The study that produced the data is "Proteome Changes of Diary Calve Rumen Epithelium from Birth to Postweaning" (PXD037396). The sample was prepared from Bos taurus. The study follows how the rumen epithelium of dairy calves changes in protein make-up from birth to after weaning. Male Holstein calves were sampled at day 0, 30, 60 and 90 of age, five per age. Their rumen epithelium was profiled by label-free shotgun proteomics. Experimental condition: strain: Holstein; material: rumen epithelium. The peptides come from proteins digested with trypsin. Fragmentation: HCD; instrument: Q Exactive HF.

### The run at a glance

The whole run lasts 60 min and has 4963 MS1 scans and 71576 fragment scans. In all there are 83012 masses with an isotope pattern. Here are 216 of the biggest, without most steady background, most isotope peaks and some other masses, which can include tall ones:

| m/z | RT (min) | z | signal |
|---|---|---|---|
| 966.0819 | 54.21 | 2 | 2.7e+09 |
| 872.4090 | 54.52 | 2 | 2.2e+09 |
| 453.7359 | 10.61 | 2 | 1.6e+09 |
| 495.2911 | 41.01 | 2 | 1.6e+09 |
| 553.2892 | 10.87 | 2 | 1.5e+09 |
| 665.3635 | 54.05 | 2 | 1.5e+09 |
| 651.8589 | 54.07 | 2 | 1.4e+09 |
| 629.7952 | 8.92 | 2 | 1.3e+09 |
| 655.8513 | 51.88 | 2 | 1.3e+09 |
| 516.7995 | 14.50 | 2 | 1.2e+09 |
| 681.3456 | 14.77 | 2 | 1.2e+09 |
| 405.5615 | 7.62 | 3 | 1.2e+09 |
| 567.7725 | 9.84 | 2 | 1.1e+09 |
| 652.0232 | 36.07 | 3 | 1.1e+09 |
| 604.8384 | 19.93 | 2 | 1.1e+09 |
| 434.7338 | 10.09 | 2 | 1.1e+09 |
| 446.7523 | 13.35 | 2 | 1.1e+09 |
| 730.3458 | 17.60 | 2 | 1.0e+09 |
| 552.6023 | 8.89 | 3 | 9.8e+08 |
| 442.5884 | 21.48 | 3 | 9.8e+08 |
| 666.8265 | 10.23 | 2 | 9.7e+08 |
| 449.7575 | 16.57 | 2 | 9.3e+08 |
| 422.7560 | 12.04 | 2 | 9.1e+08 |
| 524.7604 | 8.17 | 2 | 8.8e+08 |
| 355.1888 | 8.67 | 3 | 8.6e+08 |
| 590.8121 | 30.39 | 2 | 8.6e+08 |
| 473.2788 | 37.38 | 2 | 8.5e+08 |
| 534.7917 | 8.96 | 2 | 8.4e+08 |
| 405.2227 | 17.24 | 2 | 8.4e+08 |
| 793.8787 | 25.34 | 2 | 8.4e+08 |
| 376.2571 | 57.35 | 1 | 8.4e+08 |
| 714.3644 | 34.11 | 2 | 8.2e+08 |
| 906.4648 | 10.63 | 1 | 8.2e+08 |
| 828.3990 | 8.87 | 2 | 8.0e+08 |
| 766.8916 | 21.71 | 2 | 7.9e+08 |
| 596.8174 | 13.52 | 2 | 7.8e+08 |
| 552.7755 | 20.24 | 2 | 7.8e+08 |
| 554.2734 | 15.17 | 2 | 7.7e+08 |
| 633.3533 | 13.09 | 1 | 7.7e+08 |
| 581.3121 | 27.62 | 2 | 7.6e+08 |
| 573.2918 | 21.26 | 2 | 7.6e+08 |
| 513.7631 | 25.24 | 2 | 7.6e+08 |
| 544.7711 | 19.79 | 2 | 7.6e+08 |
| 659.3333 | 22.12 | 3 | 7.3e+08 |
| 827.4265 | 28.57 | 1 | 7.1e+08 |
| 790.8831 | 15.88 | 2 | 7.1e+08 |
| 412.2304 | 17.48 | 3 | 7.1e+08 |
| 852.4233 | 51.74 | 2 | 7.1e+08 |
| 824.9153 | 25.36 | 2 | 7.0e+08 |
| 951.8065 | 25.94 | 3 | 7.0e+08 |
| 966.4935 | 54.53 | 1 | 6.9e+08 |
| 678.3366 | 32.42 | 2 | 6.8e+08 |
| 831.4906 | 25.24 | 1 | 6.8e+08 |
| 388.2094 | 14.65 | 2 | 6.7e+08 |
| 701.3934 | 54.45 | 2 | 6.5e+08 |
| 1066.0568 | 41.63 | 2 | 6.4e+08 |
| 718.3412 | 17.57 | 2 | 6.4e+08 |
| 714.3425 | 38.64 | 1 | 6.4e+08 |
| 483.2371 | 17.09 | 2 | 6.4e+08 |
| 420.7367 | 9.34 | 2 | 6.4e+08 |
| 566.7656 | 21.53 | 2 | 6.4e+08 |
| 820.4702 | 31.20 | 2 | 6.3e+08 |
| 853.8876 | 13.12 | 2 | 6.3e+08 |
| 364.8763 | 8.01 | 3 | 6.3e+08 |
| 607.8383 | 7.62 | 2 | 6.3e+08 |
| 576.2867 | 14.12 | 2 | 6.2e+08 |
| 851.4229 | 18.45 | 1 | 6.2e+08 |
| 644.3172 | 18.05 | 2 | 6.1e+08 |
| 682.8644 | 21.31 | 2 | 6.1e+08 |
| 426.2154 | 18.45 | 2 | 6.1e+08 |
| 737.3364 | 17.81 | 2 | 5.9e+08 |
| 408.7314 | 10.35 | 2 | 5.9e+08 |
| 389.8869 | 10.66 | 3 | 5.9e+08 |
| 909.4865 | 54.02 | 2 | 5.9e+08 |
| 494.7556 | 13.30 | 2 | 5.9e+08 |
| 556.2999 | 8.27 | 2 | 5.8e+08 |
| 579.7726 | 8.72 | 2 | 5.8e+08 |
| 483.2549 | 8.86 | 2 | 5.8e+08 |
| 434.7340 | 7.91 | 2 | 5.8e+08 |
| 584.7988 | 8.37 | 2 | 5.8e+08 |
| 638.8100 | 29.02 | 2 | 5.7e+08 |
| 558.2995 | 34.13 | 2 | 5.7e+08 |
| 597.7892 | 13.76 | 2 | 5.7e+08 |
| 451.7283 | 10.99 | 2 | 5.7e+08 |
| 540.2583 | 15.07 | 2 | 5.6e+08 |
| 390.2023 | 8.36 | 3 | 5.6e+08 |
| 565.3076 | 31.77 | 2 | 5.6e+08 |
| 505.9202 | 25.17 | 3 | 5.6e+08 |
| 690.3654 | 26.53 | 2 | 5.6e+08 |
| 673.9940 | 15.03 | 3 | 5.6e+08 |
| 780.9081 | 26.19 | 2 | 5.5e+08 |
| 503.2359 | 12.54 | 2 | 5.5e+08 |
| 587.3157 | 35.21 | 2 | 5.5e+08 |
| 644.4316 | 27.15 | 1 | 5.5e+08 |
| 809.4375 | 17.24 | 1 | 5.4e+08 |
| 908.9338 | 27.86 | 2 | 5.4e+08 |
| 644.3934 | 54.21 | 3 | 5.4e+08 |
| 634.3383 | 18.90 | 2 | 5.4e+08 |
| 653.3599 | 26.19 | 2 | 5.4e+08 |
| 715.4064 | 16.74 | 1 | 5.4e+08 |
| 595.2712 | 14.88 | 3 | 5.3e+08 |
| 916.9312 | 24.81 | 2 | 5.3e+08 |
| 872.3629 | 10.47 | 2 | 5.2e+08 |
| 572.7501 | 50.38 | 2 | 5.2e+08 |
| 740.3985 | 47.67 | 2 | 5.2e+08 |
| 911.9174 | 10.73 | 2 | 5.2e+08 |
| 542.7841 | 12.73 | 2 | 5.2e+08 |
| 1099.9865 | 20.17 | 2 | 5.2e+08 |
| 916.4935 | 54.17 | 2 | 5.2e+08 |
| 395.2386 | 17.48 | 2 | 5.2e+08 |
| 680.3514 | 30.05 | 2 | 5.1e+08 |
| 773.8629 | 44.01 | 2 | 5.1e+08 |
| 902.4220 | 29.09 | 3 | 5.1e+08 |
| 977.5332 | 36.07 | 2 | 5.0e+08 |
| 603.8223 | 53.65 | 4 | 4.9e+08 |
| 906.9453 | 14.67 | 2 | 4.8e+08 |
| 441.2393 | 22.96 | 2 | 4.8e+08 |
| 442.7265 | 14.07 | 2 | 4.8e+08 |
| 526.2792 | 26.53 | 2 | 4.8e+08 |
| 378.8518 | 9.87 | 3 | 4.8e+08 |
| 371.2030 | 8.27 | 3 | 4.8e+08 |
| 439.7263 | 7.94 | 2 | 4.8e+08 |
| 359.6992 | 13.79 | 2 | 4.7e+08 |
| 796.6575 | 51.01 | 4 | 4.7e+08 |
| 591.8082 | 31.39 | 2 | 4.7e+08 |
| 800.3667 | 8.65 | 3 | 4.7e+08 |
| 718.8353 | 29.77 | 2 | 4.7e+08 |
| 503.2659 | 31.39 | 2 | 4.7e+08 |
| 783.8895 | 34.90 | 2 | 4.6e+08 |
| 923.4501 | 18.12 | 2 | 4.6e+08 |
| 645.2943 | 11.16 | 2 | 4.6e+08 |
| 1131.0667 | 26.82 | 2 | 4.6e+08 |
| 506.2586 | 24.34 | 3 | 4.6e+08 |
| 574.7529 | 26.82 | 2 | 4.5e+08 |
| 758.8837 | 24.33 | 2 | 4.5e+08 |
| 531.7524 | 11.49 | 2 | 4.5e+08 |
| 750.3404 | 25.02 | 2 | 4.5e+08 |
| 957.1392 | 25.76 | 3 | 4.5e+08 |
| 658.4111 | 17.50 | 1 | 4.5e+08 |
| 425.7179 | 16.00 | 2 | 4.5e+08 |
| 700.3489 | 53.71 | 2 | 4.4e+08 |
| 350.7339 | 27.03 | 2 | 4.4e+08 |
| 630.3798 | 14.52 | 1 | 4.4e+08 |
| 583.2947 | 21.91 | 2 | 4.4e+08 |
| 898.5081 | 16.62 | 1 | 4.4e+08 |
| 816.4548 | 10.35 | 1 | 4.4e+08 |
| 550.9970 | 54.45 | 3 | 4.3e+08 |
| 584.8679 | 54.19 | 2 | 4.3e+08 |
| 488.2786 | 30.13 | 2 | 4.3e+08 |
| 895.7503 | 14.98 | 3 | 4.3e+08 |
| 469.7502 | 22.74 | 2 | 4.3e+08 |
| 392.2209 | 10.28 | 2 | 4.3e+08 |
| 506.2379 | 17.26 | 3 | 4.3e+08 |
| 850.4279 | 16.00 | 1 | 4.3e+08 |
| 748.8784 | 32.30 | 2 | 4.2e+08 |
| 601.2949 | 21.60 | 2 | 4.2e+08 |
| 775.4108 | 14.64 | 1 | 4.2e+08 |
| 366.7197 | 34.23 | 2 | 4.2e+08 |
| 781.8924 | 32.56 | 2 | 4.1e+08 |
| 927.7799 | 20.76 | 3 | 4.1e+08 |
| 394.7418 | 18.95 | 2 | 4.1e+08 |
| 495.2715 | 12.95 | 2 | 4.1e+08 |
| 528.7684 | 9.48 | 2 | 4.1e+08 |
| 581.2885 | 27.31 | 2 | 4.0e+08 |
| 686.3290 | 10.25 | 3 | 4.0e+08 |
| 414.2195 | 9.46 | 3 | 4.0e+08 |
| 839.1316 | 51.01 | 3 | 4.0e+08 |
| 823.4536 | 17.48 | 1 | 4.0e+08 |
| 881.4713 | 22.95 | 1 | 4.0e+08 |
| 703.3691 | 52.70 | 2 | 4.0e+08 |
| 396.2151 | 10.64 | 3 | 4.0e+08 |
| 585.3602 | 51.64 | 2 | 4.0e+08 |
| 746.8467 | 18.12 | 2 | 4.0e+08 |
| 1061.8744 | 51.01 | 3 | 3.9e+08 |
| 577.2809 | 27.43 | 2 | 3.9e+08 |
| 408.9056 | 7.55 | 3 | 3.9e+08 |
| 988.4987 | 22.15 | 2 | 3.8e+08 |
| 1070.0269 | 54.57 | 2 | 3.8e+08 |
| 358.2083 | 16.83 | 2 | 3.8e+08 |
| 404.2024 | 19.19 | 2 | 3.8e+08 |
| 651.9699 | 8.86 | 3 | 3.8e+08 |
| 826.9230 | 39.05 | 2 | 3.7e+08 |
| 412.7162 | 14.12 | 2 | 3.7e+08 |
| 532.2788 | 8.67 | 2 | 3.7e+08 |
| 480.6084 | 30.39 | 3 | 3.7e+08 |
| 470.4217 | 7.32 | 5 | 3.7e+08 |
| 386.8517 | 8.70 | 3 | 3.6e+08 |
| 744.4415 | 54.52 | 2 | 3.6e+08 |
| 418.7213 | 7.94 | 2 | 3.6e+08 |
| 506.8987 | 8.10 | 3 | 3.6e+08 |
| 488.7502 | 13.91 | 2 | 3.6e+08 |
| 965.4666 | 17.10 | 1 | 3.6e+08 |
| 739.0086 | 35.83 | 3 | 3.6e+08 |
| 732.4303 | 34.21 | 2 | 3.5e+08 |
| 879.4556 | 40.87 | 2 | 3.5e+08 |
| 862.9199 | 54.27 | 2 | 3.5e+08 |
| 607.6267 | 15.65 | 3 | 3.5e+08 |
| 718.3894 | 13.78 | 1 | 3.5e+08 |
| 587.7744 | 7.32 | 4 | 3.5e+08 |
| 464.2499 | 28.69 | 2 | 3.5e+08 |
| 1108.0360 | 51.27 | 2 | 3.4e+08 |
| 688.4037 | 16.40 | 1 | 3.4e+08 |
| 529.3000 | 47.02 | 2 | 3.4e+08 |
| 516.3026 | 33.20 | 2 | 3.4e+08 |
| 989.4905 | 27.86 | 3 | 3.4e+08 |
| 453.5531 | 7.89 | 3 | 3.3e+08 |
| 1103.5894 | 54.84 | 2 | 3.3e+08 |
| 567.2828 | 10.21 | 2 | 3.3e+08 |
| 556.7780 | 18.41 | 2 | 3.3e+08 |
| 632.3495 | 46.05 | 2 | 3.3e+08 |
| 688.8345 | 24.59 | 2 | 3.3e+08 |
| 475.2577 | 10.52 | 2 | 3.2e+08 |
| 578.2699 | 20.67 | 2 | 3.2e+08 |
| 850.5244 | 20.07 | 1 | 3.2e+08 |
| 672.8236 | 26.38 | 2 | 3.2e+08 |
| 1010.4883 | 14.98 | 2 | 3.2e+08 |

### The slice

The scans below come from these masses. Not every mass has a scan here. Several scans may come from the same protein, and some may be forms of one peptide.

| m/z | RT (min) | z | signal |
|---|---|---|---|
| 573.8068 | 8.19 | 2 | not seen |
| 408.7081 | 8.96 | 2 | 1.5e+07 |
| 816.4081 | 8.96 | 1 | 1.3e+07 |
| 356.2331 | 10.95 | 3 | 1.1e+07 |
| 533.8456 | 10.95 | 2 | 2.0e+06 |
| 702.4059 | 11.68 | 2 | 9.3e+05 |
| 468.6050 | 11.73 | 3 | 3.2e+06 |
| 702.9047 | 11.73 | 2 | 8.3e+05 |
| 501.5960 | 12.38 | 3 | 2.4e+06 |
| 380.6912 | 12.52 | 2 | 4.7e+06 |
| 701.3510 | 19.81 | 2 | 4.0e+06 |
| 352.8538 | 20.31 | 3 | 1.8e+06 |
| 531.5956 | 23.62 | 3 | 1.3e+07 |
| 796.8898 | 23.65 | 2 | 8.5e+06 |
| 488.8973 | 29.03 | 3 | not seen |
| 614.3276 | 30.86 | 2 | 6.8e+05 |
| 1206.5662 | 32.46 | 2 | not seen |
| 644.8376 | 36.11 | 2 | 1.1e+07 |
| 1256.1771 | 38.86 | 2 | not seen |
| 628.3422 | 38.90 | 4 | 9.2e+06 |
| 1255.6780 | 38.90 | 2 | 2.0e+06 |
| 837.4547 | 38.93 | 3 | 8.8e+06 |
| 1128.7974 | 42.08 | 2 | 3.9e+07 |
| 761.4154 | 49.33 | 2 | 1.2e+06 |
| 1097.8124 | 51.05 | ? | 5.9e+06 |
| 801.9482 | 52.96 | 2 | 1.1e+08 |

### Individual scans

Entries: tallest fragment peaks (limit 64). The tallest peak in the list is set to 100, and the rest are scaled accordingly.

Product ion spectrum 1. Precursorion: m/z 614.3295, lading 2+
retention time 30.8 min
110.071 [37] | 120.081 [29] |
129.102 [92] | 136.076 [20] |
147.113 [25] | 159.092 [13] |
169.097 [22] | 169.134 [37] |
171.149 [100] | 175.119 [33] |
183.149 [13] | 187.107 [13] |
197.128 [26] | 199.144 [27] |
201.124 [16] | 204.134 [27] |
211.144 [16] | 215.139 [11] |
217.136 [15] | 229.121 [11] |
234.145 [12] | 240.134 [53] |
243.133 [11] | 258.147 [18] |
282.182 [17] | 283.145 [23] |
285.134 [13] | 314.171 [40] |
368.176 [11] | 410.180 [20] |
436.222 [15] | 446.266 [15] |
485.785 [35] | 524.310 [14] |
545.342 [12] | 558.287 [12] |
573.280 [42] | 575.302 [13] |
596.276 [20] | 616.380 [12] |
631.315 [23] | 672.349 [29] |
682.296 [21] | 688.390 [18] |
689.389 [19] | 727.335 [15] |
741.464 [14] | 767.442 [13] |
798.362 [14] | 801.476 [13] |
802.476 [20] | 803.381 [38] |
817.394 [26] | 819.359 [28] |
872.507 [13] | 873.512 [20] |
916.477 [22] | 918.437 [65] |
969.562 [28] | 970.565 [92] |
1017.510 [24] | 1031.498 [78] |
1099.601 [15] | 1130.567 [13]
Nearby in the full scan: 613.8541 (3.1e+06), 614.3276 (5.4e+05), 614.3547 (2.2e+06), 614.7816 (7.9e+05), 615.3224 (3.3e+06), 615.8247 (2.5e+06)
What each peak is: 175.119 is y1, 631.315 is y6, 817.394 is y7, 918.437 is y8, 1017.510 is y9, 211.144 is b2, 183.149 is a2, 159.092 is immonium W
Best hit: IPVTWTNPSGR
Confidence: 0.90
Apparently also in the isolation window: KEPALLELEGK [z=2] - 147.113 is y1, 204.134 is y2, 258.147 is b2, 575.302 is y5, 688.390 is y6, 872.507 is y8, 969.562 is y9

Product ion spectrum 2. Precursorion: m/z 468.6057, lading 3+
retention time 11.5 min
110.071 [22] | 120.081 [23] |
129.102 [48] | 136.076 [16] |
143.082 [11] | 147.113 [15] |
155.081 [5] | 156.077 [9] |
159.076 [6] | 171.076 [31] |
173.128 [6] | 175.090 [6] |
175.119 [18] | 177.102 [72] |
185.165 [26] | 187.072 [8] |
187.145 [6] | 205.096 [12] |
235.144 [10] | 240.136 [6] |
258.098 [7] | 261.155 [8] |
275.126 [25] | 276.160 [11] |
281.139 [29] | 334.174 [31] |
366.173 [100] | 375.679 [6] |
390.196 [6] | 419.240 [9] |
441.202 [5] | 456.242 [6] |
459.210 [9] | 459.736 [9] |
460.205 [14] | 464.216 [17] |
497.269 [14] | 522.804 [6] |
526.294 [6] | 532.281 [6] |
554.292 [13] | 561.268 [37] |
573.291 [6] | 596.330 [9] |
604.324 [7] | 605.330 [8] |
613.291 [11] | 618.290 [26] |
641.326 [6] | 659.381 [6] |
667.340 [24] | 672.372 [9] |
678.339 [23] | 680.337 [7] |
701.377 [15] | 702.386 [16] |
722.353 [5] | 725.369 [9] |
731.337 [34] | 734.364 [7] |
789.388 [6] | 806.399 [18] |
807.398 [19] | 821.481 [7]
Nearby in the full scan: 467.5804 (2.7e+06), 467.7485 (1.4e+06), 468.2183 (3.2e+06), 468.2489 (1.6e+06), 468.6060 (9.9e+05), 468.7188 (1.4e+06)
What each peak is: 526.294 is y4, 641.326 is y5, 532.281 is y9++, 596.330 is y10++, 185.165 is a2, 110.071 is immonium H
Best hit: VLKTAHIDIHKE
Confidence: 0.90

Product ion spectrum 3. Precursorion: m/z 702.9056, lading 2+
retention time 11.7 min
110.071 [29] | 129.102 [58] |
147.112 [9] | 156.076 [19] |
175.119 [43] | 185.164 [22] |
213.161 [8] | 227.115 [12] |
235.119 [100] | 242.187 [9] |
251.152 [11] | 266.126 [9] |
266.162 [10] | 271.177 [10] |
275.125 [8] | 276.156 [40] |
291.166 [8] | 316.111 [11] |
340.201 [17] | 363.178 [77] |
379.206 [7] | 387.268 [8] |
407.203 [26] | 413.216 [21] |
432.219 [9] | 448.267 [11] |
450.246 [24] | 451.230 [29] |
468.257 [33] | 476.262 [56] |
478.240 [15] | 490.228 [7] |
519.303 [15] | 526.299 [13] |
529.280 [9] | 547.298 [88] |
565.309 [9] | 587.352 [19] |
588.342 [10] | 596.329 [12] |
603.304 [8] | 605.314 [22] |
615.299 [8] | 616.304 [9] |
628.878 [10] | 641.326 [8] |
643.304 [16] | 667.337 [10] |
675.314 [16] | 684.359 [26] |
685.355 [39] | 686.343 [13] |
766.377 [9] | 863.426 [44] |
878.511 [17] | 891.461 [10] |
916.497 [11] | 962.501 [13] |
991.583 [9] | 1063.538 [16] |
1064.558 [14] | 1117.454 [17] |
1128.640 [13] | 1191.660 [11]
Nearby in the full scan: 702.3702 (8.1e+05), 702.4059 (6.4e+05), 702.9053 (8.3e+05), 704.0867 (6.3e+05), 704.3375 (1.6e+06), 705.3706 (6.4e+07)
What each peak is: 276.156 is y2, 413.216 is y3, 526.299 is y4, 641.326 is y5, 891.461 is y7, 962.501 is y8, 1063.538 is y9, 1191.660 is y10, 596.329 is y10++, 213.161 is b2, 878.511 is b8, 991.583 is b9, 1128.640 is b10, 628.878 is b11++, 185.164 is a2, 110.071 is immonium H
Best hit: VLKTAHIDIHKE as its M+1 isotope
Confidence: 0.99

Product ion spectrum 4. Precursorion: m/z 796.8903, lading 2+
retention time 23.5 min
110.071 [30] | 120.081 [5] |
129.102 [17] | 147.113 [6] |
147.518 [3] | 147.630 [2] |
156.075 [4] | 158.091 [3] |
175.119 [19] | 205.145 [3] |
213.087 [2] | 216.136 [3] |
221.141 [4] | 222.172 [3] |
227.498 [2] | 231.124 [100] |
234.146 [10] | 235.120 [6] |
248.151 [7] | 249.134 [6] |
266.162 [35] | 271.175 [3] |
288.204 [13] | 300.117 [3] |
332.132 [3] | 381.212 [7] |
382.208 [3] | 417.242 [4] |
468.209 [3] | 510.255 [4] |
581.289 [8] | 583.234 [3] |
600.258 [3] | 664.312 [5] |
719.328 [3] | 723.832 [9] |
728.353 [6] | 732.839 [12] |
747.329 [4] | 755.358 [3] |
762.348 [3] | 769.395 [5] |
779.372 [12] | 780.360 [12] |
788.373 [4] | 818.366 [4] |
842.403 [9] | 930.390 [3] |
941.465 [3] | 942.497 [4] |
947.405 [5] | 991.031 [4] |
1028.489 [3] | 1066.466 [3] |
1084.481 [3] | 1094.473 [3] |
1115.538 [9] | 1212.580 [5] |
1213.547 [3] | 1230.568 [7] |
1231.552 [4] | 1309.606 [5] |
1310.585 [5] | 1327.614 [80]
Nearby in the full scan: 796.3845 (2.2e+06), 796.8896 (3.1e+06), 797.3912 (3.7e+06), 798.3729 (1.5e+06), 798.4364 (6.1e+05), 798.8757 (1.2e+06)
What each peak is: 147.113 is y1, 234.146 is y2, 381.212 is y3, 510.255 is y4, 581.289 is y5, 728.353 is y6, 842.403 is y7, 941.465 is y8, 1028.489 is y9, 1115.538 is y10, 1230.568 is y11, 1327.614 is y12, 664.312 is y12++, 732.839 is y13++, 266.162 is b2, 1212.580 is b11, 723.832 is b13++, 129.102 is y1-H2O, 216.136 is y2-H2O, 1213.547 is y11-NH3, 1309.606 is y12-H2O, 1310.585 is y12-NH3, 248.151 is b2-H2O, 249.134 is b2-NH3, 788.373 is parent-NH3++, 213.087 is int PD, 235.120 is int HP, 300.117 is int PDS, 600.258 is int PDSSVN, 110.071 is immonium H, 120.081 is immonium F
Best hit: KHPDSSVNFAEFSK
Confidence: 0.99

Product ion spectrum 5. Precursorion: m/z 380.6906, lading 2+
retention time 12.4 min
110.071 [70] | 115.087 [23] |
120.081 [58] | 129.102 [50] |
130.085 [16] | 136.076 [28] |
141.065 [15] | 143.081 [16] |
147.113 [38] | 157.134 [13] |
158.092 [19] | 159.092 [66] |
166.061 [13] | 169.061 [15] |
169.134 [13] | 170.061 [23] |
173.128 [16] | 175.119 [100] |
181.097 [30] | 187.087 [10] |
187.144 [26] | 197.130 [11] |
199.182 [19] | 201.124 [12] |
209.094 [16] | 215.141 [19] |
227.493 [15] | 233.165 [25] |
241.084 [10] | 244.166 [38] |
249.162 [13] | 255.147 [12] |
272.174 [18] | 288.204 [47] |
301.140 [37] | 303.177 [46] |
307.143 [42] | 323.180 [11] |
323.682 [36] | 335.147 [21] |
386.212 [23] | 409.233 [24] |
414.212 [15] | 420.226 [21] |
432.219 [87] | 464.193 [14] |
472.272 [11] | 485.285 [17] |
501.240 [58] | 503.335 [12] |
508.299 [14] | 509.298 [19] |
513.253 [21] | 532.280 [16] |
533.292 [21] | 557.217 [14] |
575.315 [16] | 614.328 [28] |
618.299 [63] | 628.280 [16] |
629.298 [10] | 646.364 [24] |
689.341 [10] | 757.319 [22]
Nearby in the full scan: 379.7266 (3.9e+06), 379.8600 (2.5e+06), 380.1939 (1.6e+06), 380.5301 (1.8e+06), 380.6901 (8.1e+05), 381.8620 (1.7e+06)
What each peak is: 175.119 is y1, 303.177 is y3, 432.219 is y4, 618.299 is y5, 689.341 is y6, 143.081 is b2, 158.092 is y1-NH3, 414.212 is y4-H2O, 301.140 is y5-NH3++, 115.087 is a2, 159.092 is immonium W
Best hit: AAWEAGR
Confidence: 0.98

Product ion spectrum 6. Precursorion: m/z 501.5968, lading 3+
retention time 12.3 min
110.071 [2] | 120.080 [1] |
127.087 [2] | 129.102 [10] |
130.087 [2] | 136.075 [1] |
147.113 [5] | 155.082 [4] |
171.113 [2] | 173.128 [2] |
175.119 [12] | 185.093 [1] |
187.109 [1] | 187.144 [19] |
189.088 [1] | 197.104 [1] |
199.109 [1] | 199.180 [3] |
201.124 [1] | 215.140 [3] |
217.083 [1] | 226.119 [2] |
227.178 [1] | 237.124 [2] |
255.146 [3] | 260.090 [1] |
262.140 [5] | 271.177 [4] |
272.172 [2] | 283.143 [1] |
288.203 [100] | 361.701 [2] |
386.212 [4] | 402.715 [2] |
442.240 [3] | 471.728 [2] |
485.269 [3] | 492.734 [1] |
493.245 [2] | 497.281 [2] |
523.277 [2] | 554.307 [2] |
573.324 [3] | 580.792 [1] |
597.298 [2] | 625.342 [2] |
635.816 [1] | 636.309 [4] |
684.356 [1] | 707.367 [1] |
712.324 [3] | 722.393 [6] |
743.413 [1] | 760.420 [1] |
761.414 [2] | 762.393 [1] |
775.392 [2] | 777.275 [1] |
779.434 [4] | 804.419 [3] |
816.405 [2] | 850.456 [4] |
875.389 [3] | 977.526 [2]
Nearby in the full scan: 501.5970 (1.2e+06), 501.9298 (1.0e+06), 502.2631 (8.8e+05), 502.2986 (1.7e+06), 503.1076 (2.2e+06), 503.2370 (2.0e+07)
What each peak is: 147.113 is y1, 262.140 is y2, 573.324 is y5, 816.405 is y7, 523.277 is y9++, 580.792 is y10++, 215.140 is b2, 129.102 is y1-H2O, 130.087 is y1-NH3, 684.356 is y6-NH3, 635.816 is y11-H2O++, 636.309 is y11-NH3++, 187.144 is a2
Best hit: TLQN(deam)TKDQPTIDK
Confidence: 0.75

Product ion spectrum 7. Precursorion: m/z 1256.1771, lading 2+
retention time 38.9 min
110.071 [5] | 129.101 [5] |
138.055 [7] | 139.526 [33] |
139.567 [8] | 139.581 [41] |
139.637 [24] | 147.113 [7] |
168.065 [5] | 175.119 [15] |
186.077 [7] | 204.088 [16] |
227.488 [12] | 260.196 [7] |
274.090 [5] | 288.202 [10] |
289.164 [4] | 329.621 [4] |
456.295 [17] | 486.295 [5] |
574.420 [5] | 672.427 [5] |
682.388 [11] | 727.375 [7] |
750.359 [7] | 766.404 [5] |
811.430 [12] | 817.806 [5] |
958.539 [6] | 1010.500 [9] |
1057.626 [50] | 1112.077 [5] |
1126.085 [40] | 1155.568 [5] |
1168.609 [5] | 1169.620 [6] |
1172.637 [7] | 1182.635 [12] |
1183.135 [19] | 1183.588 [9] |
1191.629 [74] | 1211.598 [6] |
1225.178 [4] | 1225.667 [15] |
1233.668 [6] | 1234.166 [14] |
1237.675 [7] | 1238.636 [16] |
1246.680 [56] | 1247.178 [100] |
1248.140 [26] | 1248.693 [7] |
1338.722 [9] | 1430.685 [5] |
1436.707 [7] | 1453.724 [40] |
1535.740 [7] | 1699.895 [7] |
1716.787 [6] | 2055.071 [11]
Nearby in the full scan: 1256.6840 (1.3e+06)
What each peak is: 147.113 is y1, 260.196 is y2, 672.427 is y6, 958.539 is y10, 1057.626 is y11, 1172.637 is y12, 1699.895 is y16, 2055.071 is y19, 456.295 is b4, 682.388 is b6, 811.430 is b7, 1338.722 is b11, 1453.724 is b12, 727.375 is b12++, 1126.085 is b21++, 1182.635 is b22++, 129.101 is y1-H2O, 1191.629 is b10-H2O, 1436.707 is b12-NH3, 1535.740 is b13-NH3, 1246.680 is parent-H2O++, 1247.178 is parent-NH3++, 1183.135 is b22++ isotope
Best hit: IVSRPEELREEDVGTGAGLLEIK as its M+1 isotope
Confidence: 0.90

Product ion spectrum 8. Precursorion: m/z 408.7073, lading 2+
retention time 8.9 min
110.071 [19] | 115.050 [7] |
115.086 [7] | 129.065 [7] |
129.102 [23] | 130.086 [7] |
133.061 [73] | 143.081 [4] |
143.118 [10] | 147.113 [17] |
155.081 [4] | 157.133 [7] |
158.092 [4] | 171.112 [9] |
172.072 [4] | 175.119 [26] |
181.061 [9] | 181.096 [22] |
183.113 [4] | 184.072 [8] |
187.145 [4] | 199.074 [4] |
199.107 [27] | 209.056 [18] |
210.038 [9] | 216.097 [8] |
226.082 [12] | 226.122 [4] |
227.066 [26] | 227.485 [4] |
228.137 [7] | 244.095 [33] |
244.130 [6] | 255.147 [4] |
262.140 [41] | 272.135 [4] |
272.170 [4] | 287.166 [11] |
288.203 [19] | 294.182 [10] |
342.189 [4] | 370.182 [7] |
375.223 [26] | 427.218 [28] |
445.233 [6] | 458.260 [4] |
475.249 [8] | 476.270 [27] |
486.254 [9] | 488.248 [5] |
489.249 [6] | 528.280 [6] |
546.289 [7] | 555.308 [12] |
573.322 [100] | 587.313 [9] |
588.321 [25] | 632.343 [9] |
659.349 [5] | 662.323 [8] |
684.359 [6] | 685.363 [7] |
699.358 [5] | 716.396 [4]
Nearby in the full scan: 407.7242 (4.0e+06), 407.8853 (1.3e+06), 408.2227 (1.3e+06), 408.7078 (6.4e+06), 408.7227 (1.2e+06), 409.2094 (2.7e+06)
What each peak is: 147.113 is y1, 262.140 is y2, 375.223 is y3, 476.270 is y4, 573.322 is y5, 287.166 is y5++, 244.095 is b2, 129.102 is y1-H2O, 130.086 is y1-NH3, 244.130 is y2-H2O, 458.260 is y4-H2O, 555.308 is y5-H2O, 684.359 is y6-NH3, 342.189 is y6-H2O++, 226.082 is b2-H2O, 227.066 is b2-NH3, 216.097 is a2, 427.218 is int PTID
Best hit: DQPTIDK
Confidence: 0.98

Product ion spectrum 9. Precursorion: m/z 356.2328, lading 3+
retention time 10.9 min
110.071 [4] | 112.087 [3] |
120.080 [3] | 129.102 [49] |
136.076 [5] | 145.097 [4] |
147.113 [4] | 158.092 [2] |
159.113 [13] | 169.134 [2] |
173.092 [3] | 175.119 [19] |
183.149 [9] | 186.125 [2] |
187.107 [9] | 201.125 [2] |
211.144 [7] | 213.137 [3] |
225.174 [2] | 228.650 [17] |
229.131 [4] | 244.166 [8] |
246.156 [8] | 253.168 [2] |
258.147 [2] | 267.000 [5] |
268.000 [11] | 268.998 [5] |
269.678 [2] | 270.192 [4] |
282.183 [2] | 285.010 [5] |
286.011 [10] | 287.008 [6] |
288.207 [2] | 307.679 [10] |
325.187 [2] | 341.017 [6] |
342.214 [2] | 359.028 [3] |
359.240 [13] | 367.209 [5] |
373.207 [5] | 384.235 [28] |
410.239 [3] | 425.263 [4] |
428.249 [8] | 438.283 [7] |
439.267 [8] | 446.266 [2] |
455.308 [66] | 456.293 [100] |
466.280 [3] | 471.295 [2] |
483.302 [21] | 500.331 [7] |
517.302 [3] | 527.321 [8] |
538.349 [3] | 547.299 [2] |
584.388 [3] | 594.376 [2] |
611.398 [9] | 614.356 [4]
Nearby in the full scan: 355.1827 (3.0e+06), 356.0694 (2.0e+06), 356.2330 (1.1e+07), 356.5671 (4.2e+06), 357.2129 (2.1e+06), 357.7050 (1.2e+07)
What each peak is: 175.119 is y1, 246.156 is y2, 359.240 is y3, 456.293 is y4, 228.650 is y4++, 584.388 is y5, 270.192 is b2, 384.235 is b3, 483.302 is b4, 611.398 is b5, 158.092 is y1-NH3, 229.131 is y2-NH3, 342.214 is y3-NH3, 438.283 is y4-H2O, 439.267 is y4-NH3, 253.168 is b2-NH3, 367.209 is b3-NH3, 466.280 is b4-NH3, 594.376 is b5-NH3, 455.308 is a4, 183.149 is int PL-CO, 211.144 is int PL, 282.183 is int PLA, 112.087 is immonium R-NH3
Best hit: RLNVKPLAR
Confidence: 0.99

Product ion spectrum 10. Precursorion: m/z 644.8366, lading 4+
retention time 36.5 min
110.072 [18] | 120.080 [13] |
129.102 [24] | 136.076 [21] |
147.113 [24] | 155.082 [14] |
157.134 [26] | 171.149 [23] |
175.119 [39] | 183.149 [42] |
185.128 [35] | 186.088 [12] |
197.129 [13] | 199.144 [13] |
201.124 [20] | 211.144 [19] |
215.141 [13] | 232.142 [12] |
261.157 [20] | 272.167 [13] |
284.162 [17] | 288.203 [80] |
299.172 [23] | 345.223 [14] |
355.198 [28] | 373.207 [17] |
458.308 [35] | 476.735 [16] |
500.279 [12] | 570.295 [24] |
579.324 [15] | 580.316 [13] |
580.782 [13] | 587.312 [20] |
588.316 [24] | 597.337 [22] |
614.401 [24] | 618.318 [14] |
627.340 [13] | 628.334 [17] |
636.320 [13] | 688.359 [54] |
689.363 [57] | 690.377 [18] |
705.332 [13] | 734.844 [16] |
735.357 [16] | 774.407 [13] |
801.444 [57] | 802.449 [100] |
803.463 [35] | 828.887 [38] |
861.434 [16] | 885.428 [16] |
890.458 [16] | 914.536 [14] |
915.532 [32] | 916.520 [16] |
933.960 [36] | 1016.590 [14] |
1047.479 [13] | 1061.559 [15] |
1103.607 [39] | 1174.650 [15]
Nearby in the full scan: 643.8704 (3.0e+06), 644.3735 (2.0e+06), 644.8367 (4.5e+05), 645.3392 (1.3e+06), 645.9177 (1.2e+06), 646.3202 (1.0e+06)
What each peak is: 147.113 is y1, 734.844 is y14++, 828.887 is y16++, 885.428 is y17++, 933.960 is y18++, 570.295 is y23++++, 299.172 is b3, 597.337 is b7, 129.102 is y1-H2O, 579.324 is b7-H2O, 580.316 is b7-NH3, 1061.559 is b22-NH3++
Best hit: QAVLGAGLPISTPCTTINKVCASGM(ox)K
Confidence: 0.65
Not ruled out: QAVLGAGLPISTP(ox)CTTINKVCASGMK (prob. 0.25)

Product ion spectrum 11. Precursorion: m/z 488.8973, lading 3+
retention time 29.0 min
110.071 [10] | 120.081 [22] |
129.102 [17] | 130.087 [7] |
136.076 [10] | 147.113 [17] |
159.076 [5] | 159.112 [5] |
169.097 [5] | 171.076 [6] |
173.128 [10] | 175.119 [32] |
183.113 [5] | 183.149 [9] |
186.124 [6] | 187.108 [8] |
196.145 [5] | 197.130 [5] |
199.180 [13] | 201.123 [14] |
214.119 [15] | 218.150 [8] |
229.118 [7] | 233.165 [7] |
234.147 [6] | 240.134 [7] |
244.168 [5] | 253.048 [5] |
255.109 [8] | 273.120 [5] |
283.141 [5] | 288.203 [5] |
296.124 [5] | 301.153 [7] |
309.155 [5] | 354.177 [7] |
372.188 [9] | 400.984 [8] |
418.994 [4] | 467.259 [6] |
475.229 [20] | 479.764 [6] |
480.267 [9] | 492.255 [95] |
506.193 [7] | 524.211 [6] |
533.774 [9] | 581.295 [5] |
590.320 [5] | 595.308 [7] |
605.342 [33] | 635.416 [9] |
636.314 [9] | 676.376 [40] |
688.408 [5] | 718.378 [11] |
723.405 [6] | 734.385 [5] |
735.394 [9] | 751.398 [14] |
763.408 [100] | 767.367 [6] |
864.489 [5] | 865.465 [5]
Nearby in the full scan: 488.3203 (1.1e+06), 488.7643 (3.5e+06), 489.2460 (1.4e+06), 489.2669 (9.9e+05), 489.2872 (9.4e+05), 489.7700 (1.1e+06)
Against scan 4, this peptide measures about 128.10 Da lighter. Shared peaks include that scan's y1, y2 and y5.
What each peak is: 147.113 is y1, 234.147 is y2, 581.295 is y5, 524.211 is b5, 129.102 is y1-H2O, 130.087 is y1-NH3, 506.193 is b5-H2O, 110.071 is immonium H, 120.081 is immonium F
Best hit: HPDSSVNFAEFSK
Confidence: 0.90

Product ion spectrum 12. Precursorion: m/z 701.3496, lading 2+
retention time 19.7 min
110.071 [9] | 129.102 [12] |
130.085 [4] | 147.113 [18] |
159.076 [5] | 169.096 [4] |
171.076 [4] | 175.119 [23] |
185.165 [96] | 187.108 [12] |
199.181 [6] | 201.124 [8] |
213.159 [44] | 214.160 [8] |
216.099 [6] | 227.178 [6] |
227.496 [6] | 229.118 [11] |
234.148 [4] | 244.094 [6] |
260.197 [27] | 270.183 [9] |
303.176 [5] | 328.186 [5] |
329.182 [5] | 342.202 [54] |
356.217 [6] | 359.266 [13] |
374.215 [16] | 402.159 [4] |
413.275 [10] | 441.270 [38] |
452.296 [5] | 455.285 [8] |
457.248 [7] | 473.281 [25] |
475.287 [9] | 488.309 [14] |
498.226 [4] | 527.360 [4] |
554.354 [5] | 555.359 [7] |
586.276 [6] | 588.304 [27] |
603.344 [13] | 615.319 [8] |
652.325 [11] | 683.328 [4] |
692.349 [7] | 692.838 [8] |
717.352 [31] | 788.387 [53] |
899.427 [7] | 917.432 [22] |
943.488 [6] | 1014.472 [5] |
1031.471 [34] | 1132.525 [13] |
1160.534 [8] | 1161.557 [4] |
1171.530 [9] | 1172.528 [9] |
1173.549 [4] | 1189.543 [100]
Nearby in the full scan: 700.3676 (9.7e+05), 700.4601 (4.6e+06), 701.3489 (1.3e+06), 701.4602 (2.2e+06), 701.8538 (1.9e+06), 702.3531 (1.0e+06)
What each peak is: 175.119 is y1, 303.176 is y2, 374.215 is y3, 473.281 is y4, 588.304 is y5, 717.352 is y6, 788.387 is y7, 917.432 is y8, 1031.471 is y9, 1132.525 is y10, 1189.543 is y11, 213.159 is b2, 270.183 is b3, 899.427 is y8-H2O, 1171.530 is y11-H2O, 1172.528 is y11-NH3, 586.276 is y11-H2O++, 185.165 is a2, 692.349 is parent-H2O++, 692.838 is parent-NH3++, 159.076 is int GT, 216.099 is int TN, 244.094 is int NE, 402.159 is int GTNE
Best hit: VIGTNEAEDVAQR
Confidence: 0.99

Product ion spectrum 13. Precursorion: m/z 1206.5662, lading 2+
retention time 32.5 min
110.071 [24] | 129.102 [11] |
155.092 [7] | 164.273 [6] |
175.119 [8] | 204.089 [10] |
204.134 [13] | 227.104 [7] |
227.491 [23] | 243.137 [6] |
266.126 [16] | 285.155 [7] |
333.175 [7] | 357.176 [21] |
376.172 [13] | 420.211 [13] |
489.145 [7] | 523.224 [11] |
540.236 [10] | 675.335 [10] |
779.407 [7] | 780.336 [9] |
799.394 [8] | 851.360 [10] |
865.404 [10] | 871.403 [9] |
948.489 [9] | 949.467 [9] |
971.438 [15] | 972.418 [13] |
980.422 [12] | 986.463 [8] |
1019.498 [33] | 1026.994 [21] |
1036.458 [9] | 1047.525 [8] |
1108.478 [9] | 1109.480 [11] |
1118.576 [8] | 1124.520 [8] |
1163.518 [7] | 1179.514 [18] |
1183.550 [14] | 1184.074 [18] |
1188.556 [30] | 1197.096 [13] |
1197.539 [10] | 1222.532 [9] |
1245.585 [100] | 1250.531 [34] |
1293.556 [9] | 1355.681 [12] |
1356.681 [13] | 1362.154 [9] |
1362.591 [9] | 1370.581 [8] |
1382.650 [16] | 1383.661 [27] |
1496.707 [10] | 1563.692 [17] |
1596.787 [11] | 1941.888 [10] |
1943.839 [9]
What each peak is: 204.134 is y2, 333.175 is y3, 420.211 is y4, 1047.525 is y10, 1118.576 is y11, 865.404 is y16++, 1941.888 is y18, 971.438 is y18++, 243.137 is b2, 357.176 is b3, 1293.556 is b11, 129.102 is y1-H2O, 1124.520 is b21-NH3++, 1197.539 is parent-NH3++, 110.071 is immonium H
Best hit: LENLPDTEDHEAVDINSVSEGK as its M+1 isotope
Confidence: 0.90

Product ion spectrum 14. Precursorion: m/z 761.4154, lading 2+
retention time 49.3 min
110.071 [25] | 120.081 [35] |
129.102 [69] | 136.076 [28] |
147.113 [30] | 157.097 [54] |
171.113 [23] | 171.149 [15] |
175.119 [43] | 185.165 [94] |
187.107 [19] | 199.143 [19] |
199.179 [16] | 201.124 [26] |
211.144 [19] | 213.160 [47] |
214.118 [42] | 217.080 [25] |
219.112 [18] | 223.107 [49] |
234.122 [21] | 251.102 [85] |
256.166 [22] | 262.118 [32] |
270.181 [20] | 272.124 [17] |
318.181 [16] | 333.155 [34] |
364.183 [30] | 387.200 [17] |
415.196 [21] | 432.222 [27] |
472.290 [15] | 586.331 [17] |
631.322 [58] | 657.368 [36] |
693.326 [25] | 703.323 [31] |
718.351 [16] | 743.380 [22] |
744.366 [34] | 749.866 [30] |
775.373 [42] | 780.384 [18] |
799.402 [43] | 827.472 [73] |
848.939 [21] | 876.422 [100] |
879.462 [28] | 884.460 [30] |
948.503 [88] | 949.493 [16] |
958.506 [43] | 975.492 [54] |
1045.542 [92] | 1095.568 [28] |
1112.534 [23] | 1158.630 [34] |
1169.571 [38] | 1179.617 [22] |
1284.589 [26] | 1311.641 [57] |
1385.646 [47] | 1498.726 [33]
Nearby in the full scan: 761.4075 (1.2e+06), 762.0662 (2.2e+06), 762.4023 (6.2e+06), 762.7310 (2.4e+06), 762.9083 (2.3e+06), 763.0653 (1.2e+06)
What each peak is: 175.119 is y1, 472.290 is y4, 586.331 is y5, 657.368 is y6, 827.472 is y8, 958.506 is y9, 1045.542 is y10, 1158.630 is y11, 251.102 is b2, 364.183 is b3, 223.107 is a2, 136.076 is immonium Y
Best hit: SYLLSMGIANPVTR
Confidence: 0.90
Apparently also in the isolation window: GVVNFAVVITDGHVTGSPC(cam)GGIK [z=3] - 147.113 is y1, 157.097 is b2, 256.166 is b3, 631.322 is y6, 718.351 is y7, 775.373 is y8, 876.422 is y9, 975.492 is y10, 1169.571 is y12, 1385.646 is y14, 1498.726 is y15

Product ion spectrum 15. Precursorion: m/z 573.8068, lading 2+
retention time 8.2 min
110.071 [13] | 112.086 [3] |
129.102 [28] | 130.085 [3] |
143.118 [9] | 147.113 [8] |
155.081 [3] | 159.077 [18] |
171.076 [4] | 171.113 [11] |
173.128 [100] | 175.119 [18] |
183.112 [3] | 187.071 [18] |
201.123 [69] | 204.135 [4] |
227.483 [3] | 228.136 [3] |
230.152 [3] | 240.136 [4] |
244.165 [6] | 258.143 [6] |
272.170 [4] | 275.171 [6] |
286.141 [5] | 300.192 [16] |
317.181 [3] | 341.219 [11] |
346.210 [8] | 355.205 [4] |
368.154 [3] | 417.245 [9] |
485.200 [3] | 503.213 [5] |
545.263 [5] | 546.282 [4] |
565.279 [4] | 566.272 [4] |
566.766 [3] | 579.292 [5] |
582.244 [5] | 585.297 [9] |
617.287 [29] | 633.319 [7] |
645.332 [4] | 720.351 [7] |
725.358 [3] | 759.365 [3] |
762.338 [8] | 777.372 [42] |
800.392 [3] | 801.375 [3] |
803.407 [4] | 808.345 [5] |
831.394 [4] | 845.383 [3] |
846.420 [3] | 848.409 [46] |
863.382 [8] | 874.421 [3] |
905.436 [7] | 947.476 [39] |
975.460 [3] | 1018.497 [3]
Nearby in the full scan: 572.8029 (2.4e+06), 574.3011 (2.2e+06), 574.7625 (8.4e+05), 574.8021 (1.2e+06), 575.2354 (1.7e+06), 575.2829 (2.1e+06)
What each peak is: 147.113 is y1, 633.319 is y7, 1018.497 is y12, 800.392 is b10, 129.102 is y1-H2O, 130.085 is y1-NH3, 230.152 is y2-H2O, 725.358 is b9-H2O
Best hit: KGGLTGGDGGVTK
Confidence: 0.85
Not ruled out: KGLGTGGDGGVTK (prob. 0.05)

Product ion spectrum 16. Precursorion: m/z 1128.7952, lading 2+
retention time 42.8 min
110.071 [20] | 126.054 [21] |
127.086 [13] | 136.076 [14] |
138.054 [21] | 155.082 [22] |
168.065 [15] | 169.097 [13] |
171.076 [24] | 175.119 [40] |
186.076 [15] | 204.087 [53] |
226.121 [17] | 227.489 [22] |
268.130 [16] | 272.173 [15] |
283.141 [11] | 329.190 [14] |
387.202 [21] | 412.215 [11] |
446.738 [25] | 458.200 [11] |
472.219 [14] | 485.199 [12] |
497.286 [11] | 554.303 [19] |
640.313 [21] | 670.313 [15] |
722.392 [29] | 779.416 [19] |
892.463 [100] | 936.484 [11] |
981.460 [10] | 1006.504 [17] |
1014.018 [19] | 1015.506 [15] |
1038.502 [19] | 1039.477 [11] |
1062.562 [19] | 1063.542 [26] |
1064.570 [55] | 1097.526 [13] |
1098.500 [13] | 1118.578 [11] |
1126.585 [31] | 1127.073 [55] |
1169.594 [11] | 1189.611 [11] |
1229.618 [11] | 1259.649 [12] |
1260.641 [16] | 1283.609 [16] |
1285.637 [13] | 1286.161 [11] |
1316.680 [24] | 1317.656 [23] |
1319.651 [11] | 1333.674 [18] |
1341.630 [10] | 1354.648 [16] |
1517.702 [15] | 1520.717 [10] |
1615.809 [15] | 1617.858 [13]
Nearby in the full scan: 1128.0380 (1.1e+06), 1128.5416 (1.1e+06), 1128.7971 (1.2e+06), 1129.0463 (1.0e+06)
What each peak is: nothing assigned
Best hit: not identified

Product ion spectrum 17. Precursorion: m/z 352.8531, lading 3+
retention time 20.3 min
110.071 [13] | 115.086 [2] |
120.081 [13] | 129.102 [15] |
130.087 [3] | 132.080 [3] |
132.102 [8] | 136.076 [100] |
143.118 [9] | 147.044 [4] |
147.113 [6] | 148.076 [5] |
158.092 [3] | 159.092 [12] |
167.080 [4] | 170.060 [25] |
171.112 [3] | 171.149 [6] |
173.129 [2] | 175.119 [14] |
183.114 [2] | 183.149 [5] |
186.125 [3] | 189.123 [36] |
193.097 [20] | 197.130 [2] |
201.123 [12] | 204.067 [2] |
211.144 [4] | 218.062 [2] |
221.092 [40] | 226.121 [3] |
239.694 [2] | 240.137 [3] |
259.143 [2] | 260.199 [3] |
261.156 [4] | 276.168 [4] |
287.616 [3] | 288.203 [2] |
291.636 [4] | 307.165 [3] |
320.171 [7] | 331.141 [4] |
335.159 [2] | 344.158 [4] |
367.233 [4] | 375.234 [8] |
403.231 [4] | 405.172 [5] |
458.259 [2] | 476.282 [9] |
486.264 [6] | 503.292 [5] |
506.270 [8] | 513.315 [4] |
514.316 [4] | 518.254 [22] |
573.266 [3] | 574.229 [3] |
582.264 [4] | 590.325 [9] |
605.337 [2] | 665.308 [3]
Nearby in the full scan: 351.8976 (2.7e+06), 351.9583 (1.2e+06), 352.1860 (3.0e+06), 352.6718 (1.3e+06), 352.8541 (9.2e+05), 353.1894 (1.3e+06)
What each peak is: 147.113 is y1, 261.156 is y2, 590.325 is y5, 183.114 is b2, 320.171 is b3, 582.264 is b5, 291.636 is b5++, 129.102 is y1-H2O, 130.087 is y1-NH3, 458.259 is y4-NH3, 665.308 is b6-H2O, 110.071 is immonium H, 120.081 is immonium F
Best hit: (+26)-VGHFDTLNK
Confidence: 0.35

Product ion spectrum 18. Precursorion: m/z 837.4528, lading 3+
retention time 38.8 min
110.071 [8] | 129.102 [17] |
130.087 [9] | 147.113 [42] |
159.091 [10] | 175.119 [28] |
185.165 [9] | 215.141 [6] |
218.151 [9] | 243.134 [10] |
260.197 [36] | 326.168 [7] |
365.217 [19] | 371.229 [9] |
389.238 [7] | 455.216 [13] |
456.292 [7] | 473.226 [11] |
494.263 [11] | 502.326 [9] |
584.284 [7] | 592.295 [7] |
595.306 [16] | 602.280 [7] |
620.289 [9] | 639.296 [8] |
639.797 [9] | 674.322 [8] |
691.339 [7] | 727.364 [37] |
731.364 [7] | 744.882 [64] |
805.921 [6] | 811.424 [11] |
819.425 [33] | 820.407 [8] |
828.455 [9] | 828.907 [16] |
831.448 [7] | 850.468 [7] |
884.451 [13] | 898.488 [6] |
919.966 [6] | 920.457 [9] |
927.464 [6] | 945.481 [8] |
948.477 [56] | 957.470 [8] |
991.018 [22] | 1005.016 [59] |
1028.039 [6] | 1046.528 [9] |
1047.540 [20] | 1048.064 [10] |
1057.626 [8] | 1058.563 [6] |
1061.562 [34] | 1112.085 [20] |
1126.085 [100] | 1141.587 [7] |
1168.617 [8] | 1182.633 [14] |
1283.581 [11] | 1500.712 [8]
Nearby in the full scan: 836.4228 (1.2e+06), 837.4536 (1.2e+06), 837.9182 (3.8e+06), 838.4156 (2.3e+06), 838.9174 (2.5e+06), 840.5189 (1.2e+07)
What each peak is: 147.113 is y1, 260.197 is y2, 389.238 is y3, 502.326 is y4, 1057.626 is y11, 850.468 is y16++, 1028.039 is y19++, 456.292 is b4, 811.424 is b7, 727.364 is b12++, 884.451 is b16++, 919.966 is b17++, 948.477 is b18++, 1005.016 is b19++, 1061.562 is b20++, 1126.085 is b21++, 1182.633 is b22++, 129.102 is y1-H2O, 130.087 is y1-NH3, 371.229 is y3-H2O, 185.165 is a2, 831.448 is parent-H2O+++, 215.141 is int EL-CO, 243.134 is int EL
Best hit: IVSRPEELREEDVGTGAGLLEIK
Confidence: 0.90

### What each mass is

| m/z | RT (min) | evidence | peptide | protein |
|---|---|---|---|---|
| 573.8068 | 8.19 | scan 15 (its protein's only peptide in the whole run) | KGGLTGGDGGVTK | SVIL (rests on one peptide) |
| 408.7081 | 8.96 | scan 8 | DQPTIDK | S100A12 |
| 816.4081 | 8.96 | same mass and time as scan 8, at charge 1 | DQPTIDK | S100A12 |
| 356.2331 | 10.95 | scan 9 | RLNVKPLAR | ACAT1 |
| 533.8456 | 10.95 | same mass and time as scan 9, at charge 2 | RLNVKPLAR | ACAT1 |
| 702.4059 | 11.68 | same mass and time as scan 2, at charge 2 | VLKTAHIDIHKE | S100A12 |
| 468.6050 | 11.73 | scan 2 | VLKTAHIDIHKE | S100A12 |
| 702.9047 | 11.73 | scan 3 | VLKTAHIDIHKE as its M+1 isotope | S100A12 |
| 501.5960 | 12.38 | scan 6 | TLQN(deam)TKDQPTIDK (uncertain) | S100A12, if the peptide is right |
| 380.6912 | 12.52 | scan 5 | AAWEAGR | ACAT1 |
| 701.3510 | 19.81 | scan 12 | VIGTNEAEDVAQR | SLK |
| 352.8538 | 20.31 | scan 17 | (+26)-VGHFDTLNK (only a guess) | S100A12, if the peptide is right |
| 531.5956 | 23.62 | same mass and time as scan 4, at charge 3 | KHPDSSVNFAEFSK | HMGB2 |
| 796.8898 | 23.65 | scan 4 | KHPDSSVNFAEFSK | HMGB2 |
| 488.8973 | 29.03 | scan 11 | HPDSSVNFAEFSK | HMGB2 |
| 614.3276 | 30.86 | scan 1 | IPVTWTNPSGR | TPP2 |
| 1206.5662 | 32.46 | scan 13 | LENLPDTEDHEAVDINSVSEGK as its M+1 isotope | SLK |
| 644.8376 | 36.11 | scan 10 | QAVLGAGLPISTPCTTINKVCASGM(ox)K (site uncertain) | ACAT1 |
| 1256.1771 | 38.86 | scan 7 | IVSRPEELREEDVGTGAGLLEIK as its M+1 isotope | CCT3 |
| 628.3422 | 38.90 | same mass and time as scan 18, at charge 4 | IVSRPEELREEDVGTGAGLLEIK | CCT3 |
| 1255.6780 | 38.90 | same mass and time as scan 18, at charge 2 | IVSRPEELREEDVGTGAGLLEIK | CCT3 |
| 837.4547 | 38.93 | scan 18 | IVSRPEELREEDVGTGAGLLEIK | CCT3 |
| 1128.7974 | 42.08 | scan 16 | unknown | - |
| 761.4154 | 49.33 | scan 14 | SYLLSMGIANPVTR | VPS36 |
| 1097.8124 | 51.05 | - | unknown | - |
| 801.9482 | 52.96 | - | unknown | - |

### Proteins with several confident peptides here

- Scans 2, 3 and 8: 2 peptides of Protein S100-A12 (S100A12, P79105). These scans cover residues 50-56 and 81-92 of its 92 residues. Scans 6 and 17 may belong here too.
- Scans 4 and 11: 2 peptides of High mobility group protein B2 (HMGB2, P40673). These scans cover residues 30-43 of its 209 residues.
- Scans 5, 9 and 10: 3 peptides of Acetyl-CoA acetyltransferase, mitochondrial (ACAT1, Q29RZ0). These scans cover residues 101-126, 219-225 and 298-306 of its 422 residues.
- Scans 12 and 13: 2 peptides of non-specific serine/threonine protein kinase (SLK, G3X696). These scans cover residues 431-452 and 549-561 of its 1240 residues.